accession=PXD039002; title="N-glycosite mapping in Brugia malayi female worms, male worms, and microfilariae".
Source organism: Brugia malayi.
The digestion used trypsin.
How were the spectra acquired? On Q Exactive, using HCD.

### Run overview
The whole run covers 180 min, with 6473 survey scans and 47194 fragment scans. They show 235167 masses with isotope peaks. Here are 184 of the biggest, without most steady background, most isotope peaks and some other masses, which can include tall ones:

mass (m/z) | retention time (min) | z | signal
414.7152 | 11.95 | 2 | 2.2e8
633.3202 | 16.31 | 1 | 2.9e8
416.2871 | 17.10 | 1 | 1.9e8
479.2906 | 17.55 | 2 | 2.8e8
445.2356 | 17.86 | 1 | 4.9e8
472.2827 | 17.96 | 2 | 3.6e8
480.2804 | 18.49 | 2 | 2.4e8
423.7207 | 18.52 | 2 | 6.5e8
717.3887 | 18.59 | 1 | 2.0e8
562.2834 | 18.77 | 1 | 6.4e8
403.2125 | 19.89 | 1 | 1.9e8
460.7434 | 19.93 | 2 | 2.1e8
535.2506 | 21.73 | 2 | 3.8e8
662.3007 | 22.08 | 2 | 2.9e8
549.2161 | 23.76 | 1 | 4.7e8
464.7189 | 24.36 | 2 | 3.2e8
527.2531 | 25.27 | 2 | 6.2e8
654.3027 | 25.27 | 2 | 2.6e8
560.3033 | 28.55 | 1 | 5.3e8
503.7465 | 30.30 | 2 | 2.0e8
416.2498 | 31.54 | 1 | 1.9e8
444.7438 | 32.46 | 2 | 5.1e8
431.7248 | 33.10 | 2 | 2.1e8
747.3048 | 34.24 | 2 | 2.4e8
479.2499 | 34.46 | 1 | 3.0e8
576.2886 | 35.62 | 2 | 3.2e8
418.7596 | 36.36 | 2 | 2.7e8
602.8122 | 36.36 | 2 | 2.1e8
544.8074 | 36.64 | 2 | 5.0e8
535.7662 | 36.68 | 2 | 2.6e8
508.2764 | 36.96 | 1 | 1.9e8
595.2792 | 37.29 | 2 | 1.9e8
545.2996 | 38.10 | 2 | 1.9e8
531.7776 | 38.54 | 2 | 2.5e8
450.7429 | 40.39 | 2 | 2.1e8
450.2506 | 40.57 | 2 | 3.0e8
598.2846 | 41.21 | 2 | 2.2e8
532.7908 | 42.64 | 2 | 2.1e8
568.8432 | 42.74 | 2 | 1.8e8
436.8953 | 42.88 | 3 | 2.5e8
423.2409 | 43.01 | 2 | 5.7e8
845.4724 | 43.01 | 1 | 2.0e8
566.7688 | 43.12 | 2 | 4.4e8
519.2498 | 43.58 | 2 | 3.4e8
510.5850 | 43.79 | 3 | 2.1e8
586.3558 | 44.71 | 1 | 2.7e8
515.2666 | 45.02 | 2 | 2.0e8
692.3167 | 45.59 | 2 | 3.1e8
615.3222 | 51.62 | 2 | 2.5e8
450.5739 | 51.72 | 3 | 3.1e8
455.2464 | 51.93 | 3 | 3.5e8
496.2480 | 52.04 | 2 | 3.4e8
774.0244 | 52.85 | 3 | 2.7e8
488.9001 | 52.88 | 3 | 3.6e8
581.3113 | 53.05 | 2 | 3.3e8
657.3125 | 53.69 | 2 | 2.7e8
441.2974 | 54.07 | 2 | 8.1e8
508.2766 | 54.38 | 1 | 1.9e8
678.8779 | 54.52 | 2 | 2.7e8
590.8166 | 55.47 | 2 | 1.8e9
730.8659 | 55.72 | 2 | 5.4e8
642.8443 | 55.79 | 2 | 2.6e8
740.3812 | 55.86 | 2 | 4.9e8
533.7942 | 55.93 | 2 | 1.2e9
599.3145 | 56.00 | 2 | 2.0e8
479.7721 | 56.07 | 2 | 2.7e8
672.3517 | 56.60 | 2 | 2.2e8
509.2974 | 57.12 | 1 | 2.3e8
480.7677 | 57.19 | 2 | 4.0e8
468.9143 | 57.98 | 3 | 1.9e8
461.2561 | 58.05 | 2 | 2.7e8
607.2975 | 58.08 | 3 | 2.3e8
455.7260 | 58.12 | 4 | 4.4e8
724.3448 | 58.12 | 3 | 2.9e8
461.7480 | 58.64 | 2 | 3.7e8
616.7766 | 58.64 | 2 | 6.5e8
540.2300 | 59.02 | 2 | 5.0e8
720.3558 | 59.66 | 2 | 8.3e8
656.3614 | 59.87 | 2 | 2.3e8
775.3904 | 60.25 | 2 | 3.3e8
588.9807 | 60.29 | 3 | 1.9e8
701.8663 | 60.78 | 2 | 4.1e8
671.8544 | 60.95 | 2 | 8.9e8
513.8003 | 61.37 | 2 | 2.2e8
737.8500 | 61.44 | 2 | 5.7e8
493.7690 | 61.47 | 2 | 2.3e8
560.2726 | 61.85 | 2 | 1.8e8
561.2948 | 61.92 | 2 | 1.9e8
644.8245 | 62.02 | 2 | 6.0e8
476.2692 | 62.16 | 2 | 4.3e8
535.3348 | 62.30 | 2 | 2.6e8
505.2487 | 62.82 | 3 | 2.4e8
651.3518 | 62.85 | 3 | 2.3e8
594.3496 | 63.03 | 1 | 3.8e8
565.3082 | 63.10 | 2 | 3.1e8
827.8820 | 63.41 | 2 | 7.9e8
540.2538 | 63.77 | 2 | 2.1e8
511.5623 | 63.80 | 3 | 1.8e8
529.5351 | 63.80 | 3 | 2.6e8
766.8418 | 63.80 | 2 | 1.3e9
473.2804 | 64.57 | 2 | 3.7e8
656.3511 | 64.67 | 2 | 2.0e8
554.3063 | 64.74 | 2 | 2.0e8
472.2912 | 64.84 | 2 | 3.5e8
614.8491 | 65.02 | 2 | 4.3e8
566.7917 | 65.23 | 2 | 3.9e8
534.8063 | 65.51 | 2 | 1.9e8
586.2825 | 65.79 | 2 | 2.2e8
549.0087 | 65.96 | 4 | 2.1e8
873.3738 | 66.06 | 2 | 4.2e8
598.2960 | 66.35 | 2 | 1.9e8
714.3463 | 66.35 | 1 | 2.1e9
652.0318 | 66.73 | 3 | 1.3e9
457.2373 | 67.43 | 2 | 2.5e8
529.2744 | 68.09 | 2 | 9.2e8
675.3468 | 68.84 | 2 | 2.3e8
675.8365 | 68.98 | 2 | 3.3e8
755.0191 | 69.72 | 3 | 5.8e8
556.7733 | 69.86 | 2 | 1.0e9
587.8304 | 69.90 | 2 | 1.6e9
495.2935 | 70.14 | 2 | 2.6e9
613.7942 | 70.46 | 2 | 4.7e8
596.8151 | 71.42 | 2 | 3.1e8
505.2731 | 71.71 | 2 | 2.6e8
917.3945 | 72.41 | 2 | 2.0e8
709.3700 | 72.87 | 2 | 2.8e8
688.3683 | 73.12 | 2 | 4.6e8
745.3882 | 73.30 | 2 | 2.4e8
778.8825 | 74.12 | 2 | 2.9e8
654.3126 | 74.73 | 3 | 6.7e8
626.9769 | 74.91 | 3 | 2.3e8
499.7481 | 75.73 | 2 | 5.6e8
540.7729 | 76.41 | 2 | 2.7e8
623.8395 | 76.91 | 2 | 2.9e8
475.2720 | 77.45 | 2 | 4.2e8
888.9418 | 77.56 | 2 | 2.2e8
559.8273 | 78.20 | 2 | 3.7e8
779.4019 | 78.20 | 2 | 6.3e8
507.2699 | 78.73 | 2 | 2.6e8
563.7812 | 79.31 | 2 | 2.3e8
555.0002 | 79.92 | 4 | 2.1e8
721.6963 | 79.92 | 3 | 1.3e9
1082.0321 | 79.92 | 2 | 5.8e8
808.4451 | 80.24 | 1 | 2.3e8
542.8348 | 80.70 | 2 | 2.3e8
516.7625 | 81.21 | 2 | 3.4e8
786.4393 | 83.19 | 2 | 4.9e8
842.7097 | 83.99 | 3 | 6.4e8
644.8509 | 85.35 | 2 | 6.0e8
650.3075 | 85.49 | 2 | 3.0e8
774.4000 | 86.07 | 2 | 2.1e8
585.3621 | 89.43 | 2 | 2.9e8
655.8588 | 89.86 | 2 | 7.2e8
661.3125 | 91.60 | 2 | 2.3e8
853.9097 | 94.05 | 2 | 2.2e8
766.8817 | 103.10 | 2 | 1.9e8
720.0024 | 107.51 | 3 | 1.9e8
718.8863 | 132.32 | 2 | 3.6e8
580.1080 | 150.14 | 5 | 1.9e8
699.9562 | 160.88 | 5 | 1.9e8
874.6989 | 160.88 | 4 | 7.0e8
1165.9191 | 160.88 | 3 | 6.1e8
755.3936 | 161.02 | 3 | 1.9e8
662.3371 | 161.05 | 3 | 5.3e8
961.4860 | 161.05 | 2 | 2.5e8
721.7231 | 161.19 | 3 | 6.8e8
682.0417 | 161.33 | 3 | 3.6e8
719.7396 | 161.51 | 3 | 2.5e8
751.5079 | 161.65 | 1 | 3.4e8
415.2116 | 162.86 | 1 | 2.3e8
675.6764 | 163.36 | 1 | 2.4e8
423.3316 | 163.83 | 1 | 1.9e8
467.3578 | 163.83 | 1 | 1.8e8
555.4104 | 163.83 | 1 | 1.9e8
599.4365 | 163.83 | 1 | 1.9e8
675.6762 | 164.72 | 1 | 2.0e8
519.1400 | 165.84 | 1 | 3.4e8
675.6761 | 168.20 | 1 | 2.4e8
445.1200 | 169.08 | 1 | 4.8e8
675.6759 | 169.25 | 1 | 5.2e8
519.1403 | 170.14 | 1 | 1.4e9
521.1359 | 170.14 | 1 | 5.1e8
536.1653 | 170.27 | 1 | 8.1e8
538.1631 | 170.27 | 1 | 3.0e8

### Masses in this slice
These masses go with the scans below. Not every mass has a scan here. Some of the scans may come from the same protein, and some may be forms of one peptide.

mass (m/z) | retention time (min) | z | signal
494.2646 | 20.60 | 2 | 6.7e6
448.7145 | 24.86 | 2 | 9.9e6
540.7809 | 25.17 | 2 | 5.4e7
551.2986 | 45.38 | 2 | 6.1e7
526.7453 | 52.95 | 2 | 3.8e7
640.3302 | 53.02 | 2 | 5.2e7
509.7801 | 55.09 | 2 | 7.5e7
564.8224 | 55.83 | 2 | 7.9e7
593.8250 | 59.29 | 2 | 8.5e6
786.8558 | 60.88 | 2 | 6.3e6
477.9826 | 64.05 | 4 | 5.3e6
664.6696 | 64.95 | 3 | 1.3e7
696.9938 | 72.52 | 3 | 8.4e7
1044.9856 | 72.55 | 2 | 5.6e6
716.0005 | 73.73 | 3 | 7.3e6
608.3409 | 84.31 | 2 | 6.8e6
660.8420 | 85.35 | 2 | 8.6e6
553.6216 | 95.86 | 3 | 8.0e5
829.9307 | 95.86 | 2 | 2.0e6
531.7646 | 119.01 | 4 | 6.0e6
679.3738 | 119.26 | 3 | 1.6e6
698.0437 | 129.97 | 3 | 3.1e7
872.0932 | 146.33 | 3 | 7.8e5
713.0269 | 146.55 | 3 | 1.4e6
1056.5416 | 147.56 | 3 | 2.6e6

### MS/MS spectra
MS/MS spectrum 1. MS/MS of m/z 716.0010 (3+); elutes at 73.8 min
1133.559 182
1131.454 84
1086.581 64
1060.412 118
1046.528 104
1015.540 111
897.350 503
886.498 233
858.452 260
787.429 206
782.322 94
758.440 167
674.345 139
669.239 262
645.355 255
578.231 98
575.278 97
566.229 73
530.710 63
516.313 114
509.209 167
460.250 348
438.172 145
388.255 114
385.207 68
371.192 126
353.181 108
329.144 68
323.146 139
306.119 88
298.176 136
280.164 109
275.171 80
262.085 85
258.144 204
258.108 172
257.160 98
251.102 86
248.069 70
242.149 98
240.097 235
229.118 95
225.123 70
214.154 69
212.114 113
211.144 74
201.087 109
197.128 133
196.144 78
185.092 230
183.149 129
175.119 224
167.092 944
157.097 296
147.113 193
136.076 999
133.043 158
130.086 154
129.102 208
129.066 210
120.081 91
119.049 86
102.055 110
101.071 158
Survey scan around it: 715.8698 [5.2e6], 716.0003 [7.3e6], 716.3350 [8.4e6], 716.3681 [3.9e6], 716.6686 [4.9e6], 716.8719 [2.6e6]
Proposed sequence: H(+57.02)QDAC(+57.02)LDYAEQIEQLQK
Probability: 0.65
Not ruled out: (+57.02)-HQDAC(+57.02)LDYAEQIEQLQK - 0.10
Source protein: Paramyosin (Q01202), if the peptide is right
Marked peaks (best match): 147.113 -> y1 | 275.171 -> y2 | 388.255 -> y3 | 516.313 -> y4 | 645.355 -> y5 | 758.440 -> y6 | 886.498 -> y7 | 1015.540 -> y8 | 1086.581 -> y9 | 323.146 -> b2 | 438.172 -> b3 | 509.209 -> b4 | 669.239 -> b5 | 782.322 -> b6 | 897.350 -> b7 | 1060.412 -> b8 | 530.710 -> b8++ | 1131.454 -> b9 | 566.229 -> b9++ | 129.102 -> y1-H2O | 130.086 -> y1-NH3 | 257.160 -> y2-H2O | 258.144 -> y2-NH3 | 306.119 -> b2-NH3 | 167.092 -> a1 | 201.087 -> internal-AE | 214.154 -> internal-QI-CO | 229.118 -> internal-LD | 240.097 -> internal-EQ-H2O | 242.149 -> internal-QI | 258.108 -> internal-EQ | 329.144 -> internal-AEQ | 353.181 -> internal-EQI-H2O | 371.192 -> internal-EQI | 101.071 -> Imm-Q | 102.055 -> Imm-E | 133.043 -> Imm-C(cam) | 136.076 -> Imm-Y

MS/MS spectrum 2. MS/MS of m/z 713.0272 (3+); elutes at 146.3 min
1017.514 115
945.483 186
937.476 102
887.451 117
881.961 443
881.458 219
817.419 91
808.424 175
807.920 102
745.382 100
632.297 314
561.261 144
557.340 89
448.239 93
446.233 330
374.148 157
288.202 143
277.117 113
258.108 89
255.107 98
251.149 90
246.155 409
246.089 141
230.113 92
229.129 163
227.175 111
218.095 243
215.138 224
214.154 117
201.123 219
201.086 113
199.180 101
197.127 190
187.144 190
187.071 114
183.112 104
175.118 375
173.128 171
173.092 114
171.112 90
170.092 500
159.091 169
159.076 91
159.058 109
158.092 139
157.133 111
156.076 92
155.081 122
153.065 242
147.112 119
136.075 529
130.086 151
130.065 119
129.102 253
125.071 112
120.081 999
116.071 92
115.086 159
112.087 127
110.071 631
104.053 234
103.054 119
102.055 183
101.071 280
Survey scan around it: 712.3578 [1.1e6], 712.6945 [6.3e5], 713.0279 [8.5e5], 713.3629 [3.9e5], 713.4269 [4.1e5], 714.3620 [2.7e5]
Proposed sequence: NMQFEIDRLTAALADAEAR via the M+2 peak
Probability: 0.99
Not ruled out: nothing close
Source protein: Paramyosin (Q01202)
Marked peaks: 175.118 -> y1 | 246.155 -> y2 | 446.233 -> y4 | 561.261 -> y5 | 632.297 -> y6 | 745.382 -> y7 | 887.451 -> y9 | 807.920 -> y15++ | 881.458 -> y16++ | 945.483 -> y17++ | 246.089 -> b2 | 374.148 -> b3 | 158.092 -> y1-NH3 | 229.129 -> y2-NH3 | 218.095 -> a2 | 258.108 -> internal-ADA | 101.071 -> Imm-Q | 102.055 -> Imm-E | 104.053 -> Imm-M | 112.087 -> Imm-R-NH3 | 120.081 -> Imm-F | 808.424 -> y15++ 13C | 881.961 -> y16++ 13C

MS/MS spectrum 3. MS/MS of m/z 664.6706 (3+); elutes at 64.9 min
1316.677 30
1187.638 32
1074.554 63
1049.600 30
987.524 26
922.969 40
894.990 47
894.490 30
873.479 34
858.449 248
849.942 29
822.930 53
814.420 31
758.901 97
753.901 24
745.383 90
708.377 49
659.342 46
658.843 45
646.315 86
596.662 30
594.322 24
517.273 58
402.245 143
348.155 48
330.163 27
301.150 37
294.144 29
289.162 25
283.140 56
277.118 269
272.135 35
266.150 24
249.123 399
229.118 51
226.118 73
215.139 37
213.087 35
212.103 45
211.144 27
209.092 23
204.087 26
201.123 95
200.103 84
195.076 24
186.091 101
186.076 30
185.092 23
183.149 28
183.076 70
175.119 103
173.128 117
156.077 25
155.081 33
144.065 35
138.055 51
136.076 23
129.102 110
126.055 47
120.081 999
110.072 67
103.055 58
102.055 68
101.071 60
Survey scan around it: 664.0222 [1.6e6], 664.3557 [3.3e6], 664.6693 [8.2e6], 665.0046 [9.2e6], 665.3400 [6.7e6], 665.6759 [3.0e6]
Proposed sequence: FEAQTVELSNKVEDLNR
Probability: 0.99
Not ruled out: nothing close
Source protein: Paramyosin (Q01202)
Marked peaks: 175.119 -> y1 | 289.162 -> y2 | 402.245 -> y3 | 517.273 -> y4 | 646.315 -> y5 | 745.383 -> y6 | 873.479 -> y7 | 987.524 -> y8 | 1074.554 -> y9 | 1187.638 -> y10 | 594.322 -> y10++ | 1316.677 -> y11 | 658.843 -> y11++ | 708.377 -> y12++ | 758.901 -> y13++ | 822.930 -> y14++ | 858.449 -> y15++ | 922.969 -> y16++ | 277.118 -> b2 | 348.155 -> b3 | 272.135 -> y2-NH3 | 814.420 -> y14-NH3++ | 849.942 -> y15-NH3++ | 249.123 -> a2 | 173.128 -> internal-TV-CO | 200.103 -> internal-AQ | 201.123 -> internal-TV | 229.118 -> internal-VE | 283.140 -> internal-AQT-H2O | 301.150 -> internal-AQT | 330.163 -> internal-TVE | 101.071 -> Imm-Q | 102.055 -> Imm-E | 120.081 -> Imm-F | 659.342 -> y11++ 13C

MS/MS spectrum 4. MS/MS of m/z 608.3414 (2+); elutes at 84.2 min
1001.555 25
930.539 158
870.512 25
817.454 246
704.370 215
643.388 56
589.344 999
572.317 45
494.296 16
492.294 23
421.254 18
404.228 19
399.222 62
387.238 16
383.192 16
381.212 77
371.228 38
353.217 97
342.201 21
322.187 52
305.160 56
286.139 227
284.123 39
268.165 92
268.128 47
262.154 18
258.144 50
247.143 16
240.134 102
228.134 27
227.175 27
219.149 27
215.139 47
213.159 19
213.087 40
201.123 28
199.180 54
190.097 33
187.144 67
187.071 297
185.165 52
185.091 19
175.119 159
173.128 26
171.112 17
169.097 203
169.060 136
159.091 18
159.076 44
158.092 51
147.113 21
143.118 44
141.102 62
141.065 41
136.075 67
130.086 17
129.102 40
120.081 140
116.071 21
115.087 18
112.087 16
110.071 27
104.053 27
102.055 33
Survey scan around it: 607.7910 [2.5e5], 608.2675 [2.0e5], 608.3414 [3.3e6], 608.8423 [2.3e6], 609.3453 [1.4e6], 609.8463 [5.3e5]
Proposed sequence: EGVIIDPAVFR
Probability: 0.99
Not ruled out: nothing close
Source protein: NADH dehydrogenase [ubiquinone] 1 beta subcomplex subunit 4 (Bma-nuo-6, A0A0J9Y791)
Marked peaks: 175.119 -> y1 | 322.187 -> y2 | 421.254 -> y3 | 492.294 -> y4 | 589.344 -> y5 | 704.370 -> y6 | 817.454 -> y7 | 930.539 -> y8 | 187.071 -> b2 | 286.139 -> b3 | 399.222 -> b4 | 158.092 -> y1-NH3 | 305.160 -> y2-NH3 | 404.228 -> y3-NH3 | 572.317 -> y5-NH3 | 169.060 -> b2-H2O | 268.128 -> b3-H2O | 381.212 -> b4-H2O | 494.296 -> b5-H2O | 102.055 -> a1 | 159.076 -> a2 | 258.144 -> a3 | 371.228 -> a4 | 141.102 -> internal-PA-CO | 143.118 -> internal-AV-CO | 169.097 -> internal-PA | 171.112 -> internal-AV | 185.091 -> internal-DP-CO | 185.165 -> internal-VI-CO | 199.180 -> internal-II-CO | 213.087 -> internal-DP | 213.159 -> internal-VI | 219.149 -> internal-VF-CO | 227.175 -> internal-II | 247.143 -> internal-VF | 268.165 -> internal-PAV | 284.123 -> internal-DPA | 342.201 -> internal-IID | 383.192 -> internal-DPAV | 112.087 -> Imm-R-NH3 | 120.081 -> Imm-F

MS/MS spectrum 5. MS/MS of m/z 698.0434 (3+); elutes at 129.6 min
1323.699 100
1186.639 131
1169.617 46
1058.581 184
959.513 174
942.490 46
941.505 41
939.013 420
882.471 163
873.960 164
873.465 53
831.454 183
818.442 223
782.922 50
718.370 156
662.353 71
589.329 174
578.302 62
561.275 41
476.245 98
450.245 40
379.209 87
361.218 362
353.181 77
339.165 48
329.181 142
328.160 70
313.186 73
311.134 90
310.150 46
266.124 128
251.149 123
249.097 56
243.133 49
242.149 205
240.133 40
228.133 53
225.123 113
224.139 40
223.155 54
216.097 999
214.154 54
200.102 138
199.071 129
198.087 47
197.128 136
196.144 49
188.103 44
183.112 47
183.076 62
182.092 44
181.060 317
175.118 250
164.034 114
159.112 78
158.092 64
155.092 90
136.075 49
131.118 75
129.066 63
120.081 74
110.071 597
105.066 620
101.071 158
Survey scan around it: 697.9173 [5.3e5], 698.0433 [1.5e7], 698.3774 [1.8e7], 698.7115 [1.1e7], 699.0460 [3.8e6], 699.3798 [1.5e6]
Proposed sequence: SQLQAQLHQVQLELDSVR
Probability: 0.99
Not ruled out: nothing close
Source protein: Paramyosin (Q01202)
Marked peaks: 175.118 -> y1 | 361.218 -> y3 | 476.245 -> y4 | 589.329 -> y5 | 718.370 -> y6 | 831.454 -> y7 | 959.513 -> y8 | 1058.581 -> y9 | 1186.639 -> y10 | 1323.699 -> y11 | 662.353 -> y11++ | 782.922 -> y13++ | 818.442 -> y14++ | 882.471 -> y15++ | 939.013 -> y16++ | 216.097 -> b2 | 329.181 -> b3 | 158.092 -> y1-NH3 | 941.505 -> y8-H2O | 942.490 -> y8-NH3 | 1169.617 -> y10-NH3 | 873.465 -> y15-H2O++ | 873.960 -> y15-NH3++ | 198.087 -> b2-H2O | 199.071 -> b2-NH3 | 188.103 -> a2 | 200.102 -> internal-QA | 214.154 -> internal-QL-CO | 223.155 -> internal-LH-CO | 225.123 -> internal-LE-H2O | 228.133 -> internal-QV | 242.149 -> internal-QL | 243.133 -> internal-LE | 251.149 -> internal-LH | 266.124 -> internal-HQ | 313.186 -> internal-LQA | 328.160 -> internal-QAQ | 379.209 -> internal-QLH | 450.245 -> internal-AQLH | 101.071 -> Imm-Q | 110.071 -> Imm-H

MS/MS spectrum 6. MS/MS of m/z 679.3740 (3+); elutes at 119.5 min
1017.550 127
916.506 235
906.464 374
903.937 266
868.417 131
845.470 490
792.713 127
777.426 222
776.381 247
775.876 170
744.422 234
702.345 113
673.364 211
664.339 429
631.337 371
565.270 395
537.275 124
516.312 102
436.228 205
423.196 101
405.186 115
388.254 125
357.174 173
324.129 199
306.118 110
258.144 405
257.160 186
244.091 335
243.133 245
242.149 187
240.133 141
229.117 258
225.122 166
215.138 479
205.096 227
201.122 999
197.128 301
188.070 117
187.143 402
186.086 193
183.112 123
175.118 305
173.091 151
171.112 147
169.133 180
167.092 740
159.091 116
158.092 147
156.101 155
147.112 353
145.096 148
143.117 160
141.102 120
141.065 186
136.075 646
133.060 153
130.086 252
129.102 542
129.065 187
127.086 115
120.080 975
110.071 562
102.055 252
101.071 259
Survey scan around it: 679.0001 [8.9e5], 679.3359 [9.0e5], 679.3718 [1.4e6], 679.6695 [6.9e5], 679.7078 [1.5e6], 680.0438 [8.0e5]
Proposed sequence: LQH(+57.02)EVIELTATIDQLQK
Probability: 0.70
Not ruled out: (+57.02)-LQHEVIELTATIDQLQK - 0.05
Source protein: a variant or close relative of Paramyosin (Q01202), if the peptide is right
Marked peaks (best match): 147.112 -> y1 | 388.254 -> y3 | 516.312 -> y4 | 631.337 -> y5 | 744.422 -> y6 | 845.470 -> y7 | 916.506 -> y8 | 1017.550 -> y9 | 242.149 -> b2 | 436.228 -> b3 | 565.270 -> b4 | 664.339 -> b5 | 777.426 -> b6 | 906.464 -> b7 | 129.102 -> y1-H2O | 130.086 -> y1-NH3 | 257.160 -> y2-H2O | 258.144 -> y2-NH3 | 225.122 -> b2-NH3 | 537.275 -> a4 | 673.364 -> precursor-H2O+++ | 357.174 -> internal-IDQ | 405.186 -> internal-H(+57.02)EV-H2O | 423.196 -> internal-H(+57.02)EV | 101.071 -> Imm-Q | 102.055 -> Imm-E | 110.071 -> Imm-H

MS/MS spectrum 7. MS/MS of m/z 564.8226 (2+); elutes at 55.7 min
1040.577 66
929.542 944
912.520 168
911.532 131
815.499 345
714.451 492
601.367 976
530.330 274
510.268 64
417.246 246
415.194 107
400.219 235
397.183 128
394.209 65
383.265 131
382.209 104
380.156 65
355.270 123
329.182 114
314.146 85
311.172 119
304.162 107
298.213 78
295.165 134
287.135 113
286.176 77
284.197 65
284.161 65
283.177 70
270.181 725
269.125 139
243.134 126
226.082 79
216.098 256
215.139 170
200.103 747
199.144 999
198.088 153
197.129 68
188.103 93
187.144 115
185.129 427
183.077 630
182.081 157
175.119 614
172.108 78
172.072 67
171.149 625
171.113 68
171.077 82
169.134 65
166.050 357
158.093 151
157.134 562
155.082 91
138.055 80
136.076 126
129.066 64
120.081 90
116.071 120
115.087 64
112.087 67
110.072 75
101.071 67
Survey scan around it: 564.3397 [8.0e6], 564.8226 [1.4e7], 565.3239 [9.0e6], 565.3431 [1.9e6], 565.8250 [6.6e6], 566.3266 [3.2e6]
Proposed sequence: AQNTIAILER
Probability: 0.99
Not ruled out: nothing close
Source protein: Paramyosin (Q01202)
Marked peaks: 175.119 -> y1 | 304.162 -> y2 | 417.246 -> y3 | 530.330 -> y4 | 601.367 -> y5 | 714.451 -> y6 | 815.499 -> y7 | 929.542 -> y8 | 200.103 -> b2 | 314.146 -> b3 | 415.194 -> b4 | 158.093 -> y1-NH3 | 287.135 -> y2-NH3 | 400.219 -> y3-NH3 | 911.532 -> y8-H2O | 912.520 -> y8-NH3 | 1040.577 -> y9-NH3 | 183.077 -> b2-NH3 | 397.183 -> b4-H2O | 510.268 -> b5-H2O | 172.108 -> a2 | 157.134 -> internal-IA-CO | 185.129 -> internal-IA | 187.144 -> internal-TI-CO | 188.103 -> internal-NT-CO | 197.129 -> internal-TI-H2O | 198.088 -> internal-NT-H2O | 215.139 -> internal-TI | 216.098 -> internal-NT | 243.134 -> internal-LE | 286.176 -> internal-TIA | 298.213 -> internal-IAI | 311.172 -> internal-NTI-H2O | 329.182 -> internal-NTI | 101.071 -> Imm-Q | 112.087 -> Imm-R-NH3

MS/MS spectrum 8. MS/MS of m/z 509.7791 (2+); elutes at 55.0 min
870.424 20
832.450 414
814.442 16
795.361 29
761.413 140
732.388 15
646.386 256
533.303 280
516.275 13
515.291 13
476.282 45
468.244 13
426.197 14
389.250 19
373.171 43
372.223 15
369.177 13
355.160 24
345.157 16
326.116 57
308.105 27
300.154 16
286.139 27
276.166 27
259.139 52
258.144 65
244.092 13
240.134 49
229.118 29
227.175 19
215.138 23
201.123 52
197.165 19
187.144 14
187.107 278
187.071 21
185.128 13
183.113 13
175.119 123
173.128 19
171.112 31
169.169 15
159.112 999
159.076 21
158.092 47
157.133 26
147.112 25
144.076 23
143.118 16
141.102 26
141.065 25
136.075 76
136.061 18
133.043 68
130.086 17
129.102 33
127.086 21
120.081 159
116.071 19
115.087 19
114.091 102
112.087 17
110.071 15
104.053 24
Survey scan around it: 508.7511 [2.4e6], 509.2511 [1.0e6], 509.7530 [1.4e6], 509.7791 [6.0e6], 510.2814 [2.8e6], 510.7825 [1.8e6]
Proposed sequence: SVADLGSLTR
Probability: 0.99
Not ruled out: nothing close
Source protein: Paramyosin (Q01202)
Marked peaks: 175.119 -> y1 | 276.166 -> y2 | 389.250 -> y3 | 476.282 -> y4 | 533.303 -> y5 | 646.386 -> y6 | 761.413 -> y7 | 832.450 -> y8 | 187.107 -> b2 | 258.144 -> b3 | 373.171 -> b4 | 158.092 -> y1-NH3 | 259.139 -> y2-NH3 | 372.223 -> y3-NH3 | 515.291 -> y5-H2O | 516.275 -> y5-NH3 | 814.442 -> y8-H2O | 240.134 -> b3-H2O | 355.160 -> b4-H2O | 468.244 -> b5-H2O | 159.112 -> a2 | 143.118 -> internal-VA-CO | 159.076 -> internal-AD-CO | 171.112 -> internal-VA | 173.128 -> internal-SL-CO | 183.113 -> internal-SL-H2O | 187.071 -> internal-AD | 187.144 -> internal-LT-CO | 201.123 -> internal-SL | 215.138 -> internal-LT | 229.118 -> internal-DL | 286.139 -> internal-VAD | 300.154 -> internal-ADL | 112.087 -> Imm-R-NH3

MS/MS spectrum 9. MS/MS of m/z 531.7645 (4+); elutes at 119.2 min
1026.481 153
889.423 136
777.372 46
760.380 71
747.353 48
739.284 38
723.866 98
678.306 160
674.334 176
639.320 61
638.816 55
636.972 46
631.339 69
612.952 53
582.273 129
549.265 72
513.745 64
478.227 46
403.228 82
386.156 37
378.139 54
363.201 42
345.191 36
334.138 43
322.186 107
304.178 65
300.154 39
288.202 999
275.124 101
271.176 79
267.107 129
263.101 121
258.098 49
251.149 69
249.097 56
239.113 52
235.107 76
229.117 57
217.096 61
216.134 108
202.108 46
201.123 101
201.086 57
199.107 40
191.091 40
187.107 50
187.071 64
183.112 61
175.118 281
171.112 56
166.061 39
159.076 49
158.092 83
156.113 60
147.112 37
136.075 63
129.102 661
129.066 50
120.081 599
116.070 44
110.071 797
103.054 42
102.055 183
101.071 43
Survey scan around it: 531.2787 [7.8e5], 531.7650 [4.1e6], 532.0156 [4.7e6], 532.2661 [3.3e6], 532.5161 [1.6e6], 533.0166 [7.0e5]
Proposed sequence: SKFDAEVALHHEEVEDLR
Probability: 0.99
Not ruled out: nothing close
Source protein: Paramyosin (Q01202)
Marked peaks: 175.118 -> y1 | 288.202 -> y2 | 403.228 -> y3 | 631.339 -> y5 | 760.380 -> y6 | 889.423 -> y7 | 1026.481 -> y8 | 513.745 -> y8++ | 582.273 -> y9++ | 638.816 -> y10++ | 674.334 -> y11++ | 723.866 -> y12++ | 636.972 -> y16+++ | 216.134 -> b2 | 363.201 -> b3 | 478.227 -> b4 | 549.265 -> b5 | 678.306 -> b6 | 777.372 -> b7 | 747.353 -> b13++ | 612.952 -> b16+++ | 158.092 -> y1-NH3 | 271.176 -> y2-NH3 | 199.107 -> b2-NH3 | 345.191 -> b3-H2O | 159.076 -> internal-DA-CO | 171.112 -> internal-VA | 187.071 -> internal-DA | 201.086 -> internal-AE | 201.123 -> internal-EV-CO | 229.117 -> internal-EV | 235.107 -> internal-FD-CO | 239.113 -> internal-HE-CO | 249.097 -> internal-HE-H2O | 251.149 -> internal-LH | 263.101 -> internal-FD | 267.107 -> internal-HE | 275.124 -> internal-HH | 300.154 -> internal-AEV | 322.186 -> internal-ALH | 334.138 -> internal-FDA | 102.055 -> Imm-E | 110.071 -> Imm-H | 120.081 -> Imm-F | 639.320 -> y10++ 13C

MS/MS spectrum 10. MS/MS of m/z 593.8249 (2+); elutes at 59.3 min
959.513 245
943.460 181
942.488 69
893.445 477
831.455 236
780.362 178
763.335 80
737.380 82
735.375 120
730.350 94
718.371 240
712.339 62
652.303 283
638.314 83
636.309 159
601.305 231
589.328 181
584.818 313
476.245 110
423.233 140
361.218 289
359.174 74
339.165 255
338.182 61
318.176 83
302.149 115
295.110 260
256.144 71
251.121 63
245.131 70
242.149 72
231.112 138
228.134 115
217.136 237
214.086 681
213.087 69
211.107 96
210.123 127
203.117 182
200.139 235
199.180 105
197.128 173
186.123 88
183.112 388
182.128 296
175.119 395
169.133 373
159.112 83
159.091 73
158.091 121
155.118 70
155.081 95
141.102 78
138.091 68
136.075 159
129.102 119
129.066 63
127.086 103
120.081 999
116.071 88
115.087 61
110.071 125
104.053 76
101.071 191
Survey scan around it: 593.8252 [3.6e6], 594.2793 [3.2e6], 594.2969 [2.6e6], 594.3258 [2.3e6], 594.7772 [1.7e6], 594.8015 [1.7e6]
Compared with scan 5, this peptide measures about 905.47 Da lighter. Shared peaks include scan 5's y1, y3, y4, y5, y6, y7 and y8.
Proposed sequence: QVQLELDSVR
Probability: 0.99
Not ruled out: nothing close
Source protein: Paramyosin (Q01202)
Marked peaks: 175.119 -> y1 | 361.218 -> y3 | 476.245 -> y4 | 589.328 -> y5 | 718.371 -> y6 | 831.455 -> y7 | 959.513 -> y8 | 228.134 -> b2 | 158.091 -> y1-NH3 | 942.488 -> y8-NH3 | 210.123 -> b2-H2O | 211.107 -> b2-NH3 | 338.182 -> b3-H2O | 339.165 -> b3-NH3 | 101.071 -> a1 | 200.139 -> a2 | 584.818 -> precursor-H2O++

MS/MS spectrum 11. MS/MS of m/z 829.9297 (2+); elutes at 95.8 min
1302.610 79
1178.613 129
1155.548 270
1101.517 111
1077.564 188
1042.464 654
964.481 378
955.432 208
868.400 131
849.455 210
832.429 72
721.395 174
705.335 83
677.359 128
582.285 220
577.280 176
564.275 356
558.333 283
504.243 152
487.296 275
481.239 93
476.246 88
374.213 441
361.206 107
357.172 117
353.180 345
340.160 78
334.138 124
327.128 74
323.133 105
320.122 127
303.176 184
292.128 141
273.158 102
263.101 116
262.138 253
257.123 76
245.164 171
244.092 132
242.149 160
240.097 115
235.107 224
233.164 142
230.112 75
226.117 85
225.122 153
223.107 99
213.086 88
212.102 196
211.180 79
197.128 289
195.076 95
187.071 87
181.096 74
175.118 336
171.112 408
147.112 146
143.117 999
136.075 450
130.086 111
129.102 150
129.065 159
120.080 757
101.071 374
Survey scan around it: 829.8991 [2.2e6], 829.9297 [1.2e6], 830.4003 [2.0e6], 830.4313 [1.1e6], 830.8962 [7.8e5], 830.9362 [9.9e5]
Proposed sequence: (-17.03)-QLQQTLDQYALAQR
Probability: 0.99
Not ruled out: nothing close
Source protein: Paramyosin (Q01202)
Marked peaks: 175.118 -> y1 | 303.176 -> y2 | 374.213 -> y3 | 487.296 -> y4 | 558.333 -> y5 | 721.395 -> y6 | 849.455 -> y7 | 964.481 -> y8 | 1077.564 -> y9 | 1178.613 -> y10 | 225.122 -> b2 | 353.180 -> b3 | 481.239 -> b4 | 582.285 -> b5 | 1101.517 -> b9 | 832.429 -> y7-NH3 | 564.275 -> b5-H2O | 677.359 -> b6-H2O | 197.128 -> a2 | 476.246 -> internal-QYAL | 101.071 -> Imm-Q | 136.075 -> Imm-Y

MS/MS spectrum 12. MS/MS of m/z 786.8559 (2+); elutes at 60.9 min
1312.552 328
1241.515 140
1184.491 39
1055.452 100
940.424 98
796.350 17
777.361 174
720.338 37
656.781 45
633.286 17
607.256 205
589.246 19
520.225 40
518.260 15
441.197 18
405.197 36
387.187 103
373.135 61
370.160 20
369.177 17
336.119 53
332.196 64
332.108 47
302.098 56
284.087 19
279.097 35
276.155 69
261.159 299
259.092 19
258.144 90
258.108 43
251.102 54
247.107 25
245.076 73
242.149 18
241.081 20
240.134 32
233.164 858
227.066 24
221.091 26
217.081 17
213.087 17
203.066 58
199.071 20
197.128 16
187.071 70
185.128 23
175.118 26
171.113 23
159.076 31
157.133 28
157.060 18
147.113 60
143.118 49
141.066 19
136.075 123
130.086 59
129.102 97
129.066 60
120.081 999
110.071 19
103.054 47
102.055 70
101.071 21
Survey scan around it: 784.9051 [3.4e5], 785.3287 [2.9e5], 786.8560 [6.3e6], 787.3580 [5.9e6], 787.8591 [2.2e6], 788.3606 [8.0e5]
Proposed sequence: FIAGEDYGISDEEK
Probability: 0.99
Not ruled out: nothing close
Source protein: NADH dehydrogenase [ubiquinone] 1 beta subcomplex subunit 4 (Bma-nuo-6, A0A0J9Y791)
Marked peaks: 147.113 -> y1 | 276.155 -> y2 | 405.197 -> y3 | 520.225 -> y4 | 607.256 -> y5 | 720.338 -> y6 | 777.361 -> y7 | 940.424 -> y8 | 1055.452 -> y9 | 1184.491 -> y10 | 1241.515 -> y11 | 1312.552 -> y12 | 656.781 -> y12++ | 261.159 -> b2 | 332.196 -> b3 | 518.260 -> b5 | 633.286 -> b6 | 796.350 -> b7 | 129.102 -> y1-H2O | 130.086 -> y1-NH3 | 258.144 -> y2-H2O | 387.187 -> y3-H2O | 589.246 -> y5-H2O | 233.164 -> a2 | 101.071 -> internal-AG-CO | 129.066 -> internal-AG | 143.118 -> internal-GI-CO | 157.133 -> internal-IA-CO | 159.076 -> internal-GE-CO | 171.113 -> internal-GI | 185.128 -> internal-IA | 187.071 -> internal-GE | 203.066 -> internal-SD | 217.081 -> internal-ED-CO | 221.091 -> internal-YG | 227.066 -> internal-ED-H2O | 241.081 -> internal-EE-H2O | 242.149 -> internal-IAG | 245.076 -> internal-ED | 251.102 -> internal-DY-CO | 258.108 -> internal-AGE | 259.092 -> internal-EE | 279.097 -> internal-DY | 284.087 -> internal-GED-H2O | 302.098 -> internal-GED | 332.108 -> internal-SDE | 336.119 -> internal-DYG | 373.135 -> internal-AGED | 102.055 -> Imm-E | 120.081 -> Imm-F | 136.075 -> Imm-Y

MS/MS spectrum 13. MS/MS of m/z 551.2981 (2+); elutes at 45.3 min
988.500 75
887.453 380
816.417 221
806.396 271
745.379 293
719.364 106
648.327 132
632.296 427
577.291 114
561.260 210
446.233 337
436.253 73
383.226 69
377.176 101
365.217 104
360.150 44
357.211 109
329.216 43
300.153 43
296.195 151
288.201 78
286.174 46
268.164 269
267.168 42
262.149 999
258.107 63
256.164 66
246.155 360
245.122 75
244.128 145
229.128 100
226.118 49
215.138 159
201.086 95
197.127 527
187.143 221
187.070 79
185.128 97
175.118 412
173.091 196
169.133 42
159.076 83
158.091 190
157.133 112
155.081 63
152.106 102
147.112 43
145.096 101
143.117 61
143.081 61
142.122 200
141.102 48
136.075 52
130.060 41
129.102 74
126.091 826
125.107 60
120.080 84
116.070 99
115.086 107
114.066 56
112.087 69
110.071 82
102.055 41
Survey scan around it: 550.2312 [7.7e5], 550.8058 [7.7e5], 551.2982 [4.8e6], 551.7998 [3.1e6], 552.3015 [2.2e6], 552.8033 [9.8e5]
Proposed sequence: LTAALADAEAR
Probability: 0.99
Not ruled out: nothing close
Source protein: Paramyosin (Q01202)
Marked peaks: 175.118 -> y1 | 246.155 -> y2 | 446.233 -> y4 | 561.260 -> y5 | 632.296 -> y6 | 745.379 -> y7 | 816.417 -> y8 | 887.453 -> y9 | 988.500 -> y10 | 215.138 -> b2 | 286.174 -> b3 | 357.211 -> b4 | 158.091 -> y1-NH3 | 229.128 -> y2-NH3 | 197.127 -> b2-H2O | 268.164 -> b3-H2O | 187.143 -> a2 | 329.216 -> a4 | 115.086 -> internal-AA-CO | 143.081 -> internal-AA | 145.096 -> internal-TA-CO | 155.081 -> internal-TA-H2O | 157.133 -> internal-AL-CO | 159.076 -> internal-AD-CO | 173.091 -> internal-TA | 185.128 -> internal-AL | 187.070 -> internal-AD | 201.086 -> internal-AE | 226.118 -> internal-TAA-H2O | 244.128 -> internal-TAA | 256.164 -> internal-AAL | 258.107 -> internal-ADA | 300.153 -> internal-LAD | 102.055 -> Imm-E | 112.087 -> Imm-R-NH3

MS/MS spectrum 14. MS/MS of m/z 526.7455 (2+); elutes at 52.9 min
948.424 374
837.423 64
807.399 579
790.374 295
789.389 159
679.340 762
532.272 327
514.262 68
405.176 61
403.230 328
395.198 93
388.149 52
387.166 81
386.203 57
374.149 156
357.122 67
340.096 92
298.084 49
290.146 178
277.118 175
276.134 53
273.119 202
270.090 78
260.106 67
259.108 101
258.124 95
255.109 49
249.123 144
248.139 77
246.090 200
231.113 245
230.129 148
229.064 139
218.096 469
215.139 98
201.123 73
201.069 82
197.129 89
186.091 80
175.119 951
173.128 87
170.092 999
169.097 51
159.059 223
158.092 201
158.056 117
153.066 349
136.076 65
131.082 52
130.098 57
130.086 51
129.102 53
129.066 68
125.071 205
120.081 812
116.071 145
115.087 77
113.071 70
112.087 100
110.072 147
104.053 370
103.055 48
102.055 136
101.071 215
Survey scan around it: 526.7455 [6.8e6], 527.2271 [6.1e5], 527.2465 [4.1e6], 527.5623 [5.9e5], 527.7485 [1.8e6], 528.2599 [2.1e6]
Proposed sequence: NMQFEIDR
Probability: 0.99
Not ruled out: nothing close
Source protein: Paramyosin (Q01202)
Marked peaks: 175.119 -> y1 | 290.146 -> y2 | 403.230 -> y3 | 532.272 -> y4 | 679.340 -> y5 | 807.399 -> y6 | 246.090 -> b2 | 374.149 -> b3 | 158.092 -> y1-NH3 | 273.119 -> y2-NH3 | 386.203 -> y3-NH3 | 514.262 -> y4-H2O | 258.124 -> y4-NH3++ | 789.389 -> y6-H2O | 790.374 -> y6-NH3 | 395.198 -> y6-H2O++ | 229.064 -> b2-NH3 | 357.122 -> b3-NH3 | 218.096 -> a2 | 248.139 -> internal-QF-CO | 249.123 -> internal-FE-CO | 259.108 -> internal-FE-H2O | 260.106 -> internal-MQ | 276.134 -> internal-QF | 277.118 -> internal-FE | 387.166 -> internal-QFE-H2O | 405.176 -> internal-QFE | 101.071 -> Imm-Q | 102.055 -> Imm-E | 104.053 -> Imm-M | 112.087 -> Imm-R-NH3 | 120.081 -> Imm-F

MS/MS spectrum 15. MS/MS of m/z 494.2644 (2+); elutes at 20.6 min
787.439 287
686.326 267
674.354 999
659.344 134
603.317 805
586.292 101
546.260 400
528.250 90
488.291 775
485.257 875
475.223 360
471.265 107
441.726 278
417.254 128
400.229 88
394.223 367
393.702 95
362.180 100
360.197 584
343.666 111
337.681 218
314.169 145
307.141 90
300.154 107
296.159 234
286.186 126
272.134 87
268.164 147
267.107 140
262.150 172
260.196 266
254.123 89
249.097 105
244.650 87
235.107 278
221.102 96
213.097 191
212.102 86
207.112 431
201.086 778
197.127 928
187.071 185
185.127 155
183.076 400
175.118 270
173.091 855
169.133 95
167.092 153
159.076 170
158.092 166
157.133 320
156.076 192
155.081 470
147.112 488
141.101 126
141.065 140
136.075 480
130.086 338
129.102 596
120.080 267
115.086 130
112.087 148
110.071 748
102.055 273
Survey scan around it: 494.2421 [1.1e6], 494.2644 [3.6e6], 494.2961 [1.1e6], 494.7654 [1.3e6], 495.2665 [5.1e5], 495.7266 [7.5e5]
Proposed sequence: EALADANRK
Probability: 0.99
Not ruled out: nothing close
Source protein: Paramyosin (Q01202)
Marked peaks: 147.112 -> y1 | 417.254 -> y3 | 488.291 -> y4 | 244.650 -> y4++ | 603.317 -> y5 | 674.354 -> y6 | 337.681 -> y6++ | 787.439 -> y7 | 394.223 -> y7++ | 201.086 -> b2 | 314.169 -> b3 | 129.102 -> y1-H2O | 130.086 -> y1-NH3 | 286.186 -> y2-NH3 | 400.229 -> y3-NH3 | 471.265 -> y4-NH3 | 586.292 -> y5-NH3 | 183.076 -> b2-H2O | 296.159 -> b3-H2O | 102.055 -> a1 | 173.091 -> a2 | 485.257 -> precursor-H2O++ | 157.133 -> internal-AL-CO | 159.076 -> internal-AD-CO | 185.127 -> internal-AL | 187.071 -> internal-AD | 300.154 -> internal-LAD | 112.087 -> Imm-R-NH3

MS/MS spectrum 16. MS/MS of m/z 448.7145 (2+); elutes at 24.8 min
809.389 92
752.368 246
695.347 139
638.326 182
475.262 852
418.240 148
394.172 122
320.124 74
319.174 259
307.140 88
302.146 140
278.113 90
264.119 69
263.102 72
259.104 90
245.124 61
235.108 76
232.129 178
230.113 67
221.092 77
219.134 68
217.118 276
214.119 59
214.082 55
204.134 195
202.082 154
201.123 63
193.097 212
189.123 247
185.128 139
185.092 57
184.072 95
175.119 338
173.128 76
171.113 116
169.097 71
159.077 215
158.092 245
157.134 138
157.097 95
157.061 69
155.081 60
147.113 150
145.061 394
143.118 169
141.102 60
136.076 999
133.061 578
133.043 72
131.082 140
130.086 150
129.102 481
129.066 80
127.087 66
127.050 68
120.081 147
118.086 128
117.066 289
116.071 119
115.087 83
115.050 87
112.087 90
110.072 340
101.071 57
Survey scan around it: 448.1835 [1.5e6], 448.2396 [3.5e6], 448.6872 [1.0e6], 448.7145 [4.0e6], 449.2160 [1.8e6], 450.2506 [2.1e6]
Proposed sequence: SGGGYGVGSR
Probability: 0.99
Not ruled out: nothing close
Source protein: BMA-FUST-1, isoform d (Bma-fust-1, A0A1P6BUD3)
Marked peaks: 175.119 -> y1 | 319.174 -> y3 | 418.240 -> y4 | 475.262 -> y5 | 638.326 -> y6 | 695.347 -> y7 | 752.368 -> y8 | 809.389 -> y9 | 145.061 -> b2 | 202.082 -> b3 | 259.104 -> b4 | 158.092 -> y1-NH3 | 245.124 -> y2-NH3 | 302.146 -> y3-NH3 | 127.050 -> b2-H2O | 184.072 -> b3-H2O | 117.066 -> a2 | 115.050 -> internal-GG | 129.102 -> internal-GV-CO | 157.097 -> internal-GV | 193.097 -> internal-GY-CO | 214.119 -> internal-GVG | 221.092 -> internal-GY | 278.113 -> internal-GGY | 112.087 -> Imm-R-NH3 | 136.076 -> Imm-Y

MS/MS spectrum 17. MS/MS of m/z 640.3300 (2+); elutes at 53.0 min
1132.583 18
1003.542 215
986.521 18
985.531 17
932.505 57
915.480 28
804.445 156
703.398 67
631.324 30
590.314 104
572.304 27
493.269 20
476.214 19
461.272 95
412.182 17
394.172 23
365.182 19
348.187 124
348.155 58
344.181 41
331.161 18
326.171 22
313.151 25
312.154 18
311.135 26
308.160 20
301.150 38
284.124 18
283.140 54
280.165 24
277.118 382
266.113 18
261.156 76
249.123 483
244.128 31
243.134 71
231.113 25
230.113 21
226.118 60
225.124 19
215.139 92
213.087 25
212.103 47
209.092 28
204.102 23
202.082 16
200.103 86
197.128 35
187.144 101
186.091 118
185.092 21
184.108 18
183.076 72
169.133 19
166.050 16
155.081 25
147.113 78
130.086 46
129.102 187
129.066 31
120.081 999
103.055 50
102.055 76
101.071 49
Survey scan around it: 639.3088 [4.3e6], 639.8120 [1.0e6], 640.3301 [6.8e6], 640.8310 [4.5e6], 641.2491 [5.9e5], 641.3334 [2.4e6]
Proposed sequence: FEAQTIELSNK
Probability: 0.99
Not ruled out: nothing close
Source protein: a variant or close relative of Paramyosin (Q01202)
Marked peaks: 147.113 -> y1 | 261.156 -> y2 | 348.187 -> y3 | 461.272 -> y4 | 590.314 -> y5 | 703.398 -> y6 | 804.445 -> y7 | 932.505 -> y8 | 1003.542 -> y9 | 1132.583 -> y10 | 277.118 -> b2 | 348.155 -> b3 | 476.214 -> b4 | 129.102 -> y1-H2O | 130.086 -> y1-NH3 | 244.128 -> y2-NH3 | 331.161 -> y3-NH3 | 572.304 -> y5-H2O | 915.480 -> y8-NH3 | 985.531 -> y9-H2O | 986.521 -> y9-NH3 | 493.269 -> y9-H2O++ | 249.123 -> a2 | 631.324 -> precursor-H2O++ | 187.144 -> internal-TI-CO | 197.128 -> internal-TI-H2O | 200.103 -> internal-AQ | 202.082 -> internal-SN | 212.103 -> internal-QT-H2O | 215.139 -> internal-TI | 225.124 -> internal-IE-H2O | 230.113 -> internal-QT | 243.134 -> internal-IE | 283.140 -> internal-AQT-H2O | 301.150 -> internal-AQT | 326.171 -> internal-TIE-H2O | 344.181 -> internal-TIE | 101.071 -> Imm-Q | 102.055 -> Imm-E | 120.081 -> Imm-F

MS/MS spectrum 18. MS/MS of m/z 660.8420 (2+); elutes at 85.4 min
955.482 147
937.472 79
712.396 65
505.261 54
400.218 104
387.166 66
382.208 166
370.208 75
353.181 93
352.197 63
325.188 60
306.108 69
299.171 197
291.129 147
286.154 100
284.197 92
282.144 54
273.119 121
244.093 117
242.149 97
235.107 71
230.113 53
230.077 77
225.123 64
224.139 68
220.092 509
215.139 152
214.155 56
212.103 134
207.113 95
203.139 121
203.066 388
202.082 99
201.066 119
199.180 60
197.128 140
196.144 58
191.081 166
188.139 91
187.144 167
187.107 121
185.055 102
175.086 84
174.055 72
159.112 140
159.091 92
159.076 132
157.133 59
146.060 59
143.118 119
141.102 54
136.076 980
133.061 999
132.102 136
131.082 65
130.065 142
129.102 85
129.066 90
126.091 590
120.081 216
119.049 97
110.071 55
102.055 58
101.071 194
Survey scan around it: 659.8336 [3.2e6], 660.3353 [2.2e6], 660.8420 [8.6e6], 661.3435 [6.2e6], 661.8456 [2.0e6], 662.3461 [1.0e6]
Proposed sequence: QLQQTLDQYAL
Probability: 0.90
Not ruled out: nothing close
Source protein: Paramyosin (Q01202)
Marked peaks: 132.102 -> y1 | 203.139 -> y2 | 242.149 -> b2 | 370.208 -> b3 | 712.396 -> b6 | 955.482 -> b8 | 224.139 -> b2-H2O | 225.123 -> b2-NH3 | 352.197 -> b3-H2O | 353.181 -> b3-NH3 | 937.472 -> b8-H2O | 101.071 -> a1 | 214.155 -> a2 | 136.076 -> Imm-Y

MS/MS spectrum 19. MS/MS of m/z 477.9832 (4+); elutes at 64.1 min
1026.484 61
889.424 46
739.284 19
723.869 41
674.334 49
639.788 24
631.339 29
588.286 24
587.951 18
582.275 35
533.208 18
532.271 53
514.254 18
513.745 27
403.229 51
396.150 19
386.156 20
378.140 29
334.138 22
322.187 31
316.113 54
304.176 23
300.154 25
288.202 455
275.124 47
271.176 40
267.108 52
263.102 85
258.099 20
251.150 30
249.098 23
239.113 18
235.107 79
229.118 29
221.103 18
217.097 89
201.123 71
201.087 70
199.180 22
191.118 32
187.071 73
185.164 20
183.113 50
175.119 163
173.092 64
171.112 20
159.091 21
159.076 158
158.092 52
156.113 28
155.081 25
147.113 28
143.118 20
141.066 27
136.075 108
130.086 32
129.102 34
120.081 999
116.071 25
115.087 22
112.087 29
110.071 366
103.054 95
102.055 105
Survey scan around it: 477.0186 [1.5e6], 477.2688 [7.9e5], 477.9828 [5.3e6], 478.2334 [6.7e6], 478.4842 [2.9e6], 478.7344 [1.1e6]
Against scan 9, the neutral mass is about 215.13 Da lighter. Recurring here: scan 9's y3, y5, y7, y8, y8++, y9++, y11++ and y12++. Moved by the same mass, divided by the ion's charge: scan 9's b4 to 263.102 (b2 here), b5 to 334.138 (b3 here), b13++ to 639.788 (b11++ here).
Proposed sequence: FDAEVALHHEEVEDLR
Probability: 0.99
Not ruled out: nothing close
Source protein: Paramyosin (Q01202)
Marked peaks: 175.119 -> y1 | 288.202 -> y2 | 403.229 -> y3 | 532.271 -> y4 | 631.339 -> y5 | 889.424 -> y7 | 1026.484 -> y8 | 513.745 -> y8++ | 582.275 -> y9++ | 674.334 -> y11++ | 723.869 -> y12++ | 587.951 -> y15+++ | 263.102 -> b2 | 334.138 -> b3 | 639.788 -> b11++ | 158.092 -> y1-NH3 | 271.176 -> y2-NH3 | 235.107 -> a2 | 143.118 -> internal-VA-CO | 159.076 -> internal-DA-CO | 171.112 -> internal-VA | 173.092 -> internal-AE-CO | 187.071 -> internal-DA | 201.087 -> internal-AE | 201.123 -> internal-EV-CO | 229.118 -> internal-EV | 239.113 -> internal-HE-CO | 249.098 -> internal-HE-H2O | 251.150 -> internal-LH | 267.108 -> internal-HE | 275.124 -> internal-HH | 300.154 -> internal-AEV | 316.113 -> internal-DAE | 322.187 -> internal-ALH | 378.140 -> internal-HEE-H2O | 396.150 -> internal-HEE | 533.208 -> internal-HHEE | 102.055 -> Imm-E | 110.071 -> Imm-H | 112.087 -> Imm-R-NH3 | 120.081 -> Imm-F | 588.286 -> y15+++ 13C

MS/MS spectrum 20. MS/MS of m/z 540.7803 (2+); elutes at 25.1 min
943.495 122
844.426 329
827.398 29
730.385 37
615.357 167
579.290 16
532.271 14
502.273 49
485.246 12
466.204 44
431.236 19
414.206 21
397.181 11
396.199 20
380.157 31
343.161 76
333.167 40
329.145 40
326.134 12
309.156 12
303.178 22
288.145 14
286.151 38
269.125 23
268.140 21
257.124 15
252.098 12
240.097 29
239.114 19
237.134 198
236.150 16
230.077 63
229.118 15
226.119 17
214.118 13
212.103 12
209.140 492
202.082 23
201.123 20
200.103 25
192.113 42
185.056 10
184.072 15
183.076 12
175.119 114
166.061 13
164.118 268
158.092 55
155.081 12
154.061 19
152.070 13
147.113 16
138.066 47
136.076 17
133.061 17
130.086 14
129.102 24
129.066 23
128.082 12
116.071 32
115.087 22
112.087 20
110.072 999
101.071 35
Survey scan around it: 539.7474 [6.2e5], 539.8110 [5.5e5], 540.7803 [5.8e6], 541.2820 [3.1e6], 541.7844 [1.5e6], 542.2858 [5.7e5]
Proposed sequence: HVNDLAQQR
Probability: 0.99
Not ruled out: nothing close
Source protein: Paramyosin (Q01202)
Marked peaks: 175.119 -> y1 | 303.178 -> y2 | 431.236 -> y3 | 502.273 -> y4 | 615.357 -> y5 | 730.385 -> y6 | 844.426 -> y7 | 943.495 -> y8 | 237.134 -> b2 | 466.204 -> b4 | 579.290 -> b5 | 158.092 -> y1-NH3 | 286.151 -> y2-NH3 | 414.206 -> y3-NH3 | 485.246 -> y4-NH3 | 827.398 -> y7-NH3 | 333.167 -> b3-H2O | 209.140 -> a2 | 532.271 -> precursor-NH3++ | 200.103 -> internal-AQ | 201.123 -> internal-DL-CO | 202.082 -> internal-ND-CO | 214.118 -> internal-VN | 229.118 -> internal-DL | 230.077 -> internal-ND | 257.124 -> internal-QQ | 329.145 -> internal-VND | 343.161 -> internal-NDL | 101.071 -> Imm-Q | 110.072 -> Imm-H | 112.087 -> Imm-R-NH3

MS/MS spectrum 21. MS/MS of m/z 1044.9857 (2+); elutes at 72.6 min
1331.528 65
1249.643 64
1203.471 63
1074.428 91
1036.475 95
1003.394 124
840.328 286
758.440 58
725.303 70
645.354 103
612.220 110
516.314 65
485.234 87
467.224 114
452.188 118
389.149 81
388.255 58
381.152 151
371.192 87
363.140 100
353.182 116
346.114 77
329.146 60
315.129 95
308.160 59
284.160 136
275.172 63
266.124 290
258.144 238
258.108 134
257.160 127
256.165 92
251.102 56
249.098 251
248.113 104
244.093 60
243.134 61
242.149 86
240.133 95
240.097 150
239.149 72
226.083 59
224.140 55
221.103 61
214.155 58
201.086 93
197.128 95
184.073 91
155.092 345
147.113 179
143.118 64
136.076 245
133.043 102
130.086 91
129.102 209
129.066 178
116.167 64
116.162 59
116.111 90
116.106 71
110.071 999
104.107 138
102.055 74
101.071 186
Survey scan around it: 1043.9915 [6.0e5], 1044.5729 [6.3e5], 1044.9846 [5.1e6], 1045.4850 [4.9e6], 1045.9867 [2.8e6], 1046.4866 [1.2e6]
Proposed sequence: HQDAC(+57.02)LDYAEQIEQLQK
Probability: 0.99
Not ruled out: nothing close
Source protein: Paramyosin (Q01202)
Marked peaks: 147.113 -> y1 | 275.172 -> y2 | 388.255 -> y3 | 516.314 -> y4 | 645.354 -> y5 | 758.440 -> y6 | 1249.643 -> y10 | 266.124 -> b2 | 381.152 -> b3 | 452.188 -> b4 | 612.220 -> b5 | 725.303 -> b6 | 840.328 -> b7 | 1003.394 -> b8 | 1074.428 -> b9 | 1203.471 -> b10 | 1331.528 -> b11 | 129.102 -> y1-H2O | 130.086 -> y1-NH3 | 257.160 -> y2-H2O | 258.144 -> y2-NH3 | 248.113 -> b2-H2O | 249.098 -> b2-NH3 | 363.140 -> b3-H2O | 1036.475 -> precursor-NH3++ | 201.086 -> internal-AE | 214.155 -> internal-QI-CO | 240.097 -> internal-EQ-H2O | 242.149 -> internal-QI | 243.134 -> internal-IE | 244.093 -> internal-QD | 258.108 -> internal-EQ | 315.129 -> internal-QDA | 329.146 -> internal-AEQ | 353.182 -> internal-EQI-H2O | 371.192 -> internal-EQI | 389.149 -> internal-C(+57.02)LD | 101.071 -> Imm-Q | 102.055 -> Imm-E | 110.071 -> Imm-H | 133.043 -> Imm-C(cam) | 136.076 -> Imm-Y

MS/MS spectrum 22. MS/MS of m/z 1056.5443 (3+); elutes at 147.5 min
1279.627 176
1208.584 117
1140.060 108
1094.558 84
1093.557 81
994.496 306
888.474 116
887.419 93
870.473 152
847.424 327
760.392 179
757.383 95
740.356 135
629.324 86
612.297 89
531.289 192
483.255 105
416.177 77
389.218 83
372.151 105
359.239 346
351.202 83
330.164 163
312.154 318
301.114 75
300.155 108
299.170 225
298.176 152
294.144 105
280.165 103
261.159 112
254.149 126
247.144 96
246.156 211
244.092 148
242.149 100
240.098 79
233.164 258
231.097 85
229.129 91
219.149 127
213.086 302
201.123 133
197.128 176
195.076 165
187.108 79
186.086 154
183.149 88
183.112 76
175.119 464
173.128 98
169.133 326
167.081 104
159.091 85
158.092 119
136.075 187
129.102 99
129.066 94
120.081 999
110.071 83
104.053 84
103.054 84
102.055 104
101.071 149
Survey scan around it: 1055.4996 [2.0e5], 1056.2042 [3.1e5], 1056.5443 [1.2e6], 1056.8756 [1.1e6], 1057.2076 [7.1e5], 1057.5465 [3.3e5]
Proposed sequence: ETVFIQGIPVTANEQFIADVFSTQGDIAR via the M+1 peak
Probability: 0.90
Not ruled out: nothing close
Source protein: BMA-FUST-1, isoform d (Bma-fust-1, A0A1P6BUD3)
Marked peaks: 175.119 -> y1 | 246.156 -> y2 | 359.239 -> y3 | 531.289 -> y5 | 760.392 -> y7 | 847.424 -> y8 | 994.496 -> y9 | 1093.557 -> y10 | 1208.584 -> y11 | 1279.627 -> y12 | 1140.060 -> y21++ | 231.097 -> b2 | 330.164 -> b3 | 888.474 -> b8 | 158.092 -> y1-NH3 | 229.129 -> y2-NH3 | 213.086 -> b2-H2O | 312.154 -> b3-H2O | 757.383 -> b7-H2O | 870.473 -> b8-H2O | 102.055 -> a1 | 169.133 -> internal-PV-CO | 173.128 -> internal-TV-CO | 183.112 -> internal-TV-H2O | 186.086 -> internal-QG | 197.128 -> internal-PV | 201.123 -> internal-TV | 219.149 -> internal-VF-CO | 233.164 -> internal-FI-CO | 242.149 -> internal-IQ | 244.092 -> internal-NE | 247.144 -> internal-VF | 261.159 -> internal-FI | 280.165 -> internal-PVT-H2O | 298.176 -> internal-PVT | 299.170 -> internal-IQG | 300.155 -> internal-IAD | 301.114 -> internal-QGD | 372.151 -> internal-NEQ | 389.218 -> internal-FIQ | 416.177 -> internal-TANE | 483.255 -> internal-PVTAN | 612.297 -> internal-PVTANE | 101.071 -> Imm-Q | 120.081 -> Imm-F | 1094.558 -> y10 13C

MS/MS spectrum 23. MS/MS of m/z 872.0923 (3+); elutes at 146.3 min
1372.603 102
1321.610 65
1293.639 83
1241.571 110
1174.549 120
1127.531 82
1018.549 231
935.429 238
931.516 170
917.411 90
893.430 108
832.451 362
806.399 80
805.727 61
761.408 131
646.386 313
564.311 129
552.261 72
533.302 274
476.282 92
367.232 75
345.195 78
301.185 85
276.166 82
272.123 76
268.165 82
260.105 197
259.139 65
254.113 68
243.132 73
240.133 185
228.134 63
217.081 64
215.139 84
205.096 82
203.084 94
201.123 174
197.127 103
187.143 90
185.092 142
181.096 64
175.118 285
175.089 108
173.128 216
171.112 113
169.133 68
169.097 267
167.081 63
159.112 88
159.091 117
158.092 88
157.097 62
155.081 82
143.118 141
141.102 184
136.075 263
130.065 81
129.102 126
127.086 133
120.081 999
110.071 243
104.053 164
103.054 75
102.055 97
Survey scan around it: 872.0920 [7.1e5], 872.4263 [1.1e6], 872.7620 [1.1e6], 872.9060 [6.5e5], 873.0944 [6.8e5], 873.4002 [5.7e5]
Compared with scan 8, this peptide measures about 1595.71 Da heavier. Recurring here: that scan's y1, y2, y4, y5, y6, y7 and y8.
Proposed sequence: SPSMSAFGGLPAAFGSMSVADLGSLTR
Probability: 0.99
Not ruled out: nothing close
Source protein: Paramyosin (Q01202)
Marked peaks: 175.118 -> y1 | 276.166 -> y2 | 476.282 -> y4 | 533.302 -> y5 | 646.386 -> y6 | 761.408 -> y7 | 832.451 -> y8 | 931.516 -> y9 | 1018.549 -> y10 | 1293.639 -> y13 | 185.092 -> b2 | 272.123 -> b3 | 935.429 -> b10 | 1174.549 -> b13 | 1321.610 -> b14 | 158.092 -> y1-NH3 | 259.139 -> y2-NH3 | 167.081 -> b2-H2O | 254.113 -> b3-H2O | 917.411 -> b10-H2O | 157.097 -> a2 | 141.102 -> internal-PA-CO | 143.118 -> internal-GL-CO | 169.097 -> internal-PA | 171.112 -> internal-GL | 173.128 -> internal-SL-CO | 187.143 -> internal-LT-CO | 197.127 -> internal-LT-H2O | 201.123 -> internal-SL | 205.096 -> internal-FG | 215.139 -> internal-LT | 228.134 -> internal-GGL | 240.133 -> internal-PAA | 268.165 -> internal-GLP | 104.053 -> Imm-M | 120.081 -> Imm-F

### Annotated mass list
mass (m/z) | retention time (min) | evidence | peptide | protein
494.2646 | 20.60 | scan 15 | EALADANRK | Paramyosin (Q01202)
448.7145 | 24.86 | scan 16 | SGGGYGVGSR | Bma-fust-1
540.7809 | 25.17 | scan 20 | HVNDLAQQR | Paramyosin (Q01202)
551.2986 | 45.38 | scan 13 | LTAALADAEAR | Paramyosin (Q01202)
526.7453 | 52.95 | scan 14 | NMQFEIDR | Paramyosin (Q01202)
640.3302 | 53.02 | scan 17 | FEAQTIELSNK | a variant or close relative of Paramyosin (Q01202)
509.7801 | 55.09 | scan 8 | SVADLGSLTR | Paramyosin (Q01202)
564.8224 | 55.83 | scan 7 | AQNTIAILER | Paramyosin (Q01202)
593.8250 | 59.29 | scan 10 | QVQLELDSVR | Paramyosin (Q01202)
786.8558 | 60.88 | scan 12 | FIAGEDYGISDEEK | Bma-nuo-6
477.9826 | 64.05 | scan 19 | FDAEVALHHEEVEDLR | Paramyosin (Q01202)
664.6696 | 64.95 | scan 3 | FEAQTVELSNKVEDLNR | Paramyosin (Q01202)
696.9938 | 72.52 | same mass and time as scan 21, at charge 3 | HQDAC(+57.02)LDYAEQIEQLQK | Paramyosin (Q01202)
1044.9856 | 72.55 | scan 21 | HQDAC(+57.02)LDYAEQIEQLQK | Paramyosin (Q01202)
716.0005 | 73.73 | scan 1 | H(+57.02)QDAC(+57.02)LDYAEQIEQLQK (uncertain) | Paramyosin (Q01202), if the peptide is right
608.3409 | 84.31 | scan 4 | EGVIIDPAVFR | Bma-nuo-6
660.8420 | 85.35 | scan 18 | QLQQTLDQYAL | Paramyosin (Q01202)
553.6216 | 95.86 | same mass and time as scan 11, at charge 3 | (-17.03)-QLQQTLDQYALAQR | Paramyosin (Q01202)
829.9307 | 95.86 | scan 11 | (-17.03)-QLQQTLDQYALAQR | Paramyosin (Q01202)
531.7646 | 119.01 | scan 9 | SKFDAEVALHHEEVEDLR | Paramyosin (Q01202)
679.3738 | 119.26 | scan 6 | LQH(+57.02)EVIELTATIDQLQK (uncertain) | a variant or close relative of Paramyosin (Q01202), if the peptide is right
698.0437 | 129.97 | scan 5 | SQLQAQLHQVQLELDSVR | Paramyosin (Q01202)
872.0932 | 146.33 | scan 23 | SPSMSAFGGLPAAFGSMSVADLGSLTR | Paramyosin (Q01202)
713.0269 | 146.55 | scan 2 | NMQFEIDRLTAALADAEAR via the M+2 peak | Paramyosin (Q01202)
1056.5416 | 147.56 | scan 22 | ETVFIQGIPVTANEQFIADVFSTQGDIAR via the M+1 peak | Bma-fust-1

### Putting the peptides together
- Scans 2, 3, 5, 7, 8, 9, 10, 11, 13, 14, 15, 17, 18, 19, 20, 21 and 23: 17 peptides of Paramyosin (Q01202) or of its close relatives. Scans 1 and 6 may belong here too.
- Scans 4 and 12: 2 peptides of NADH dehydrogenase [ubiquinone] 1 beta subcomplex subunit 4 (Bma-nuo-6, A0A0J9Y791). These scans cover residues 33-46 and 77-87 of its 165 residues.
- Scans 16 and 22: 2 peptides of BMA-FUST-1, isoform d (Bma-fust-1, A0A1P6BUD3). These scans cover residues 251-260 and 268-296 of its 568 residues.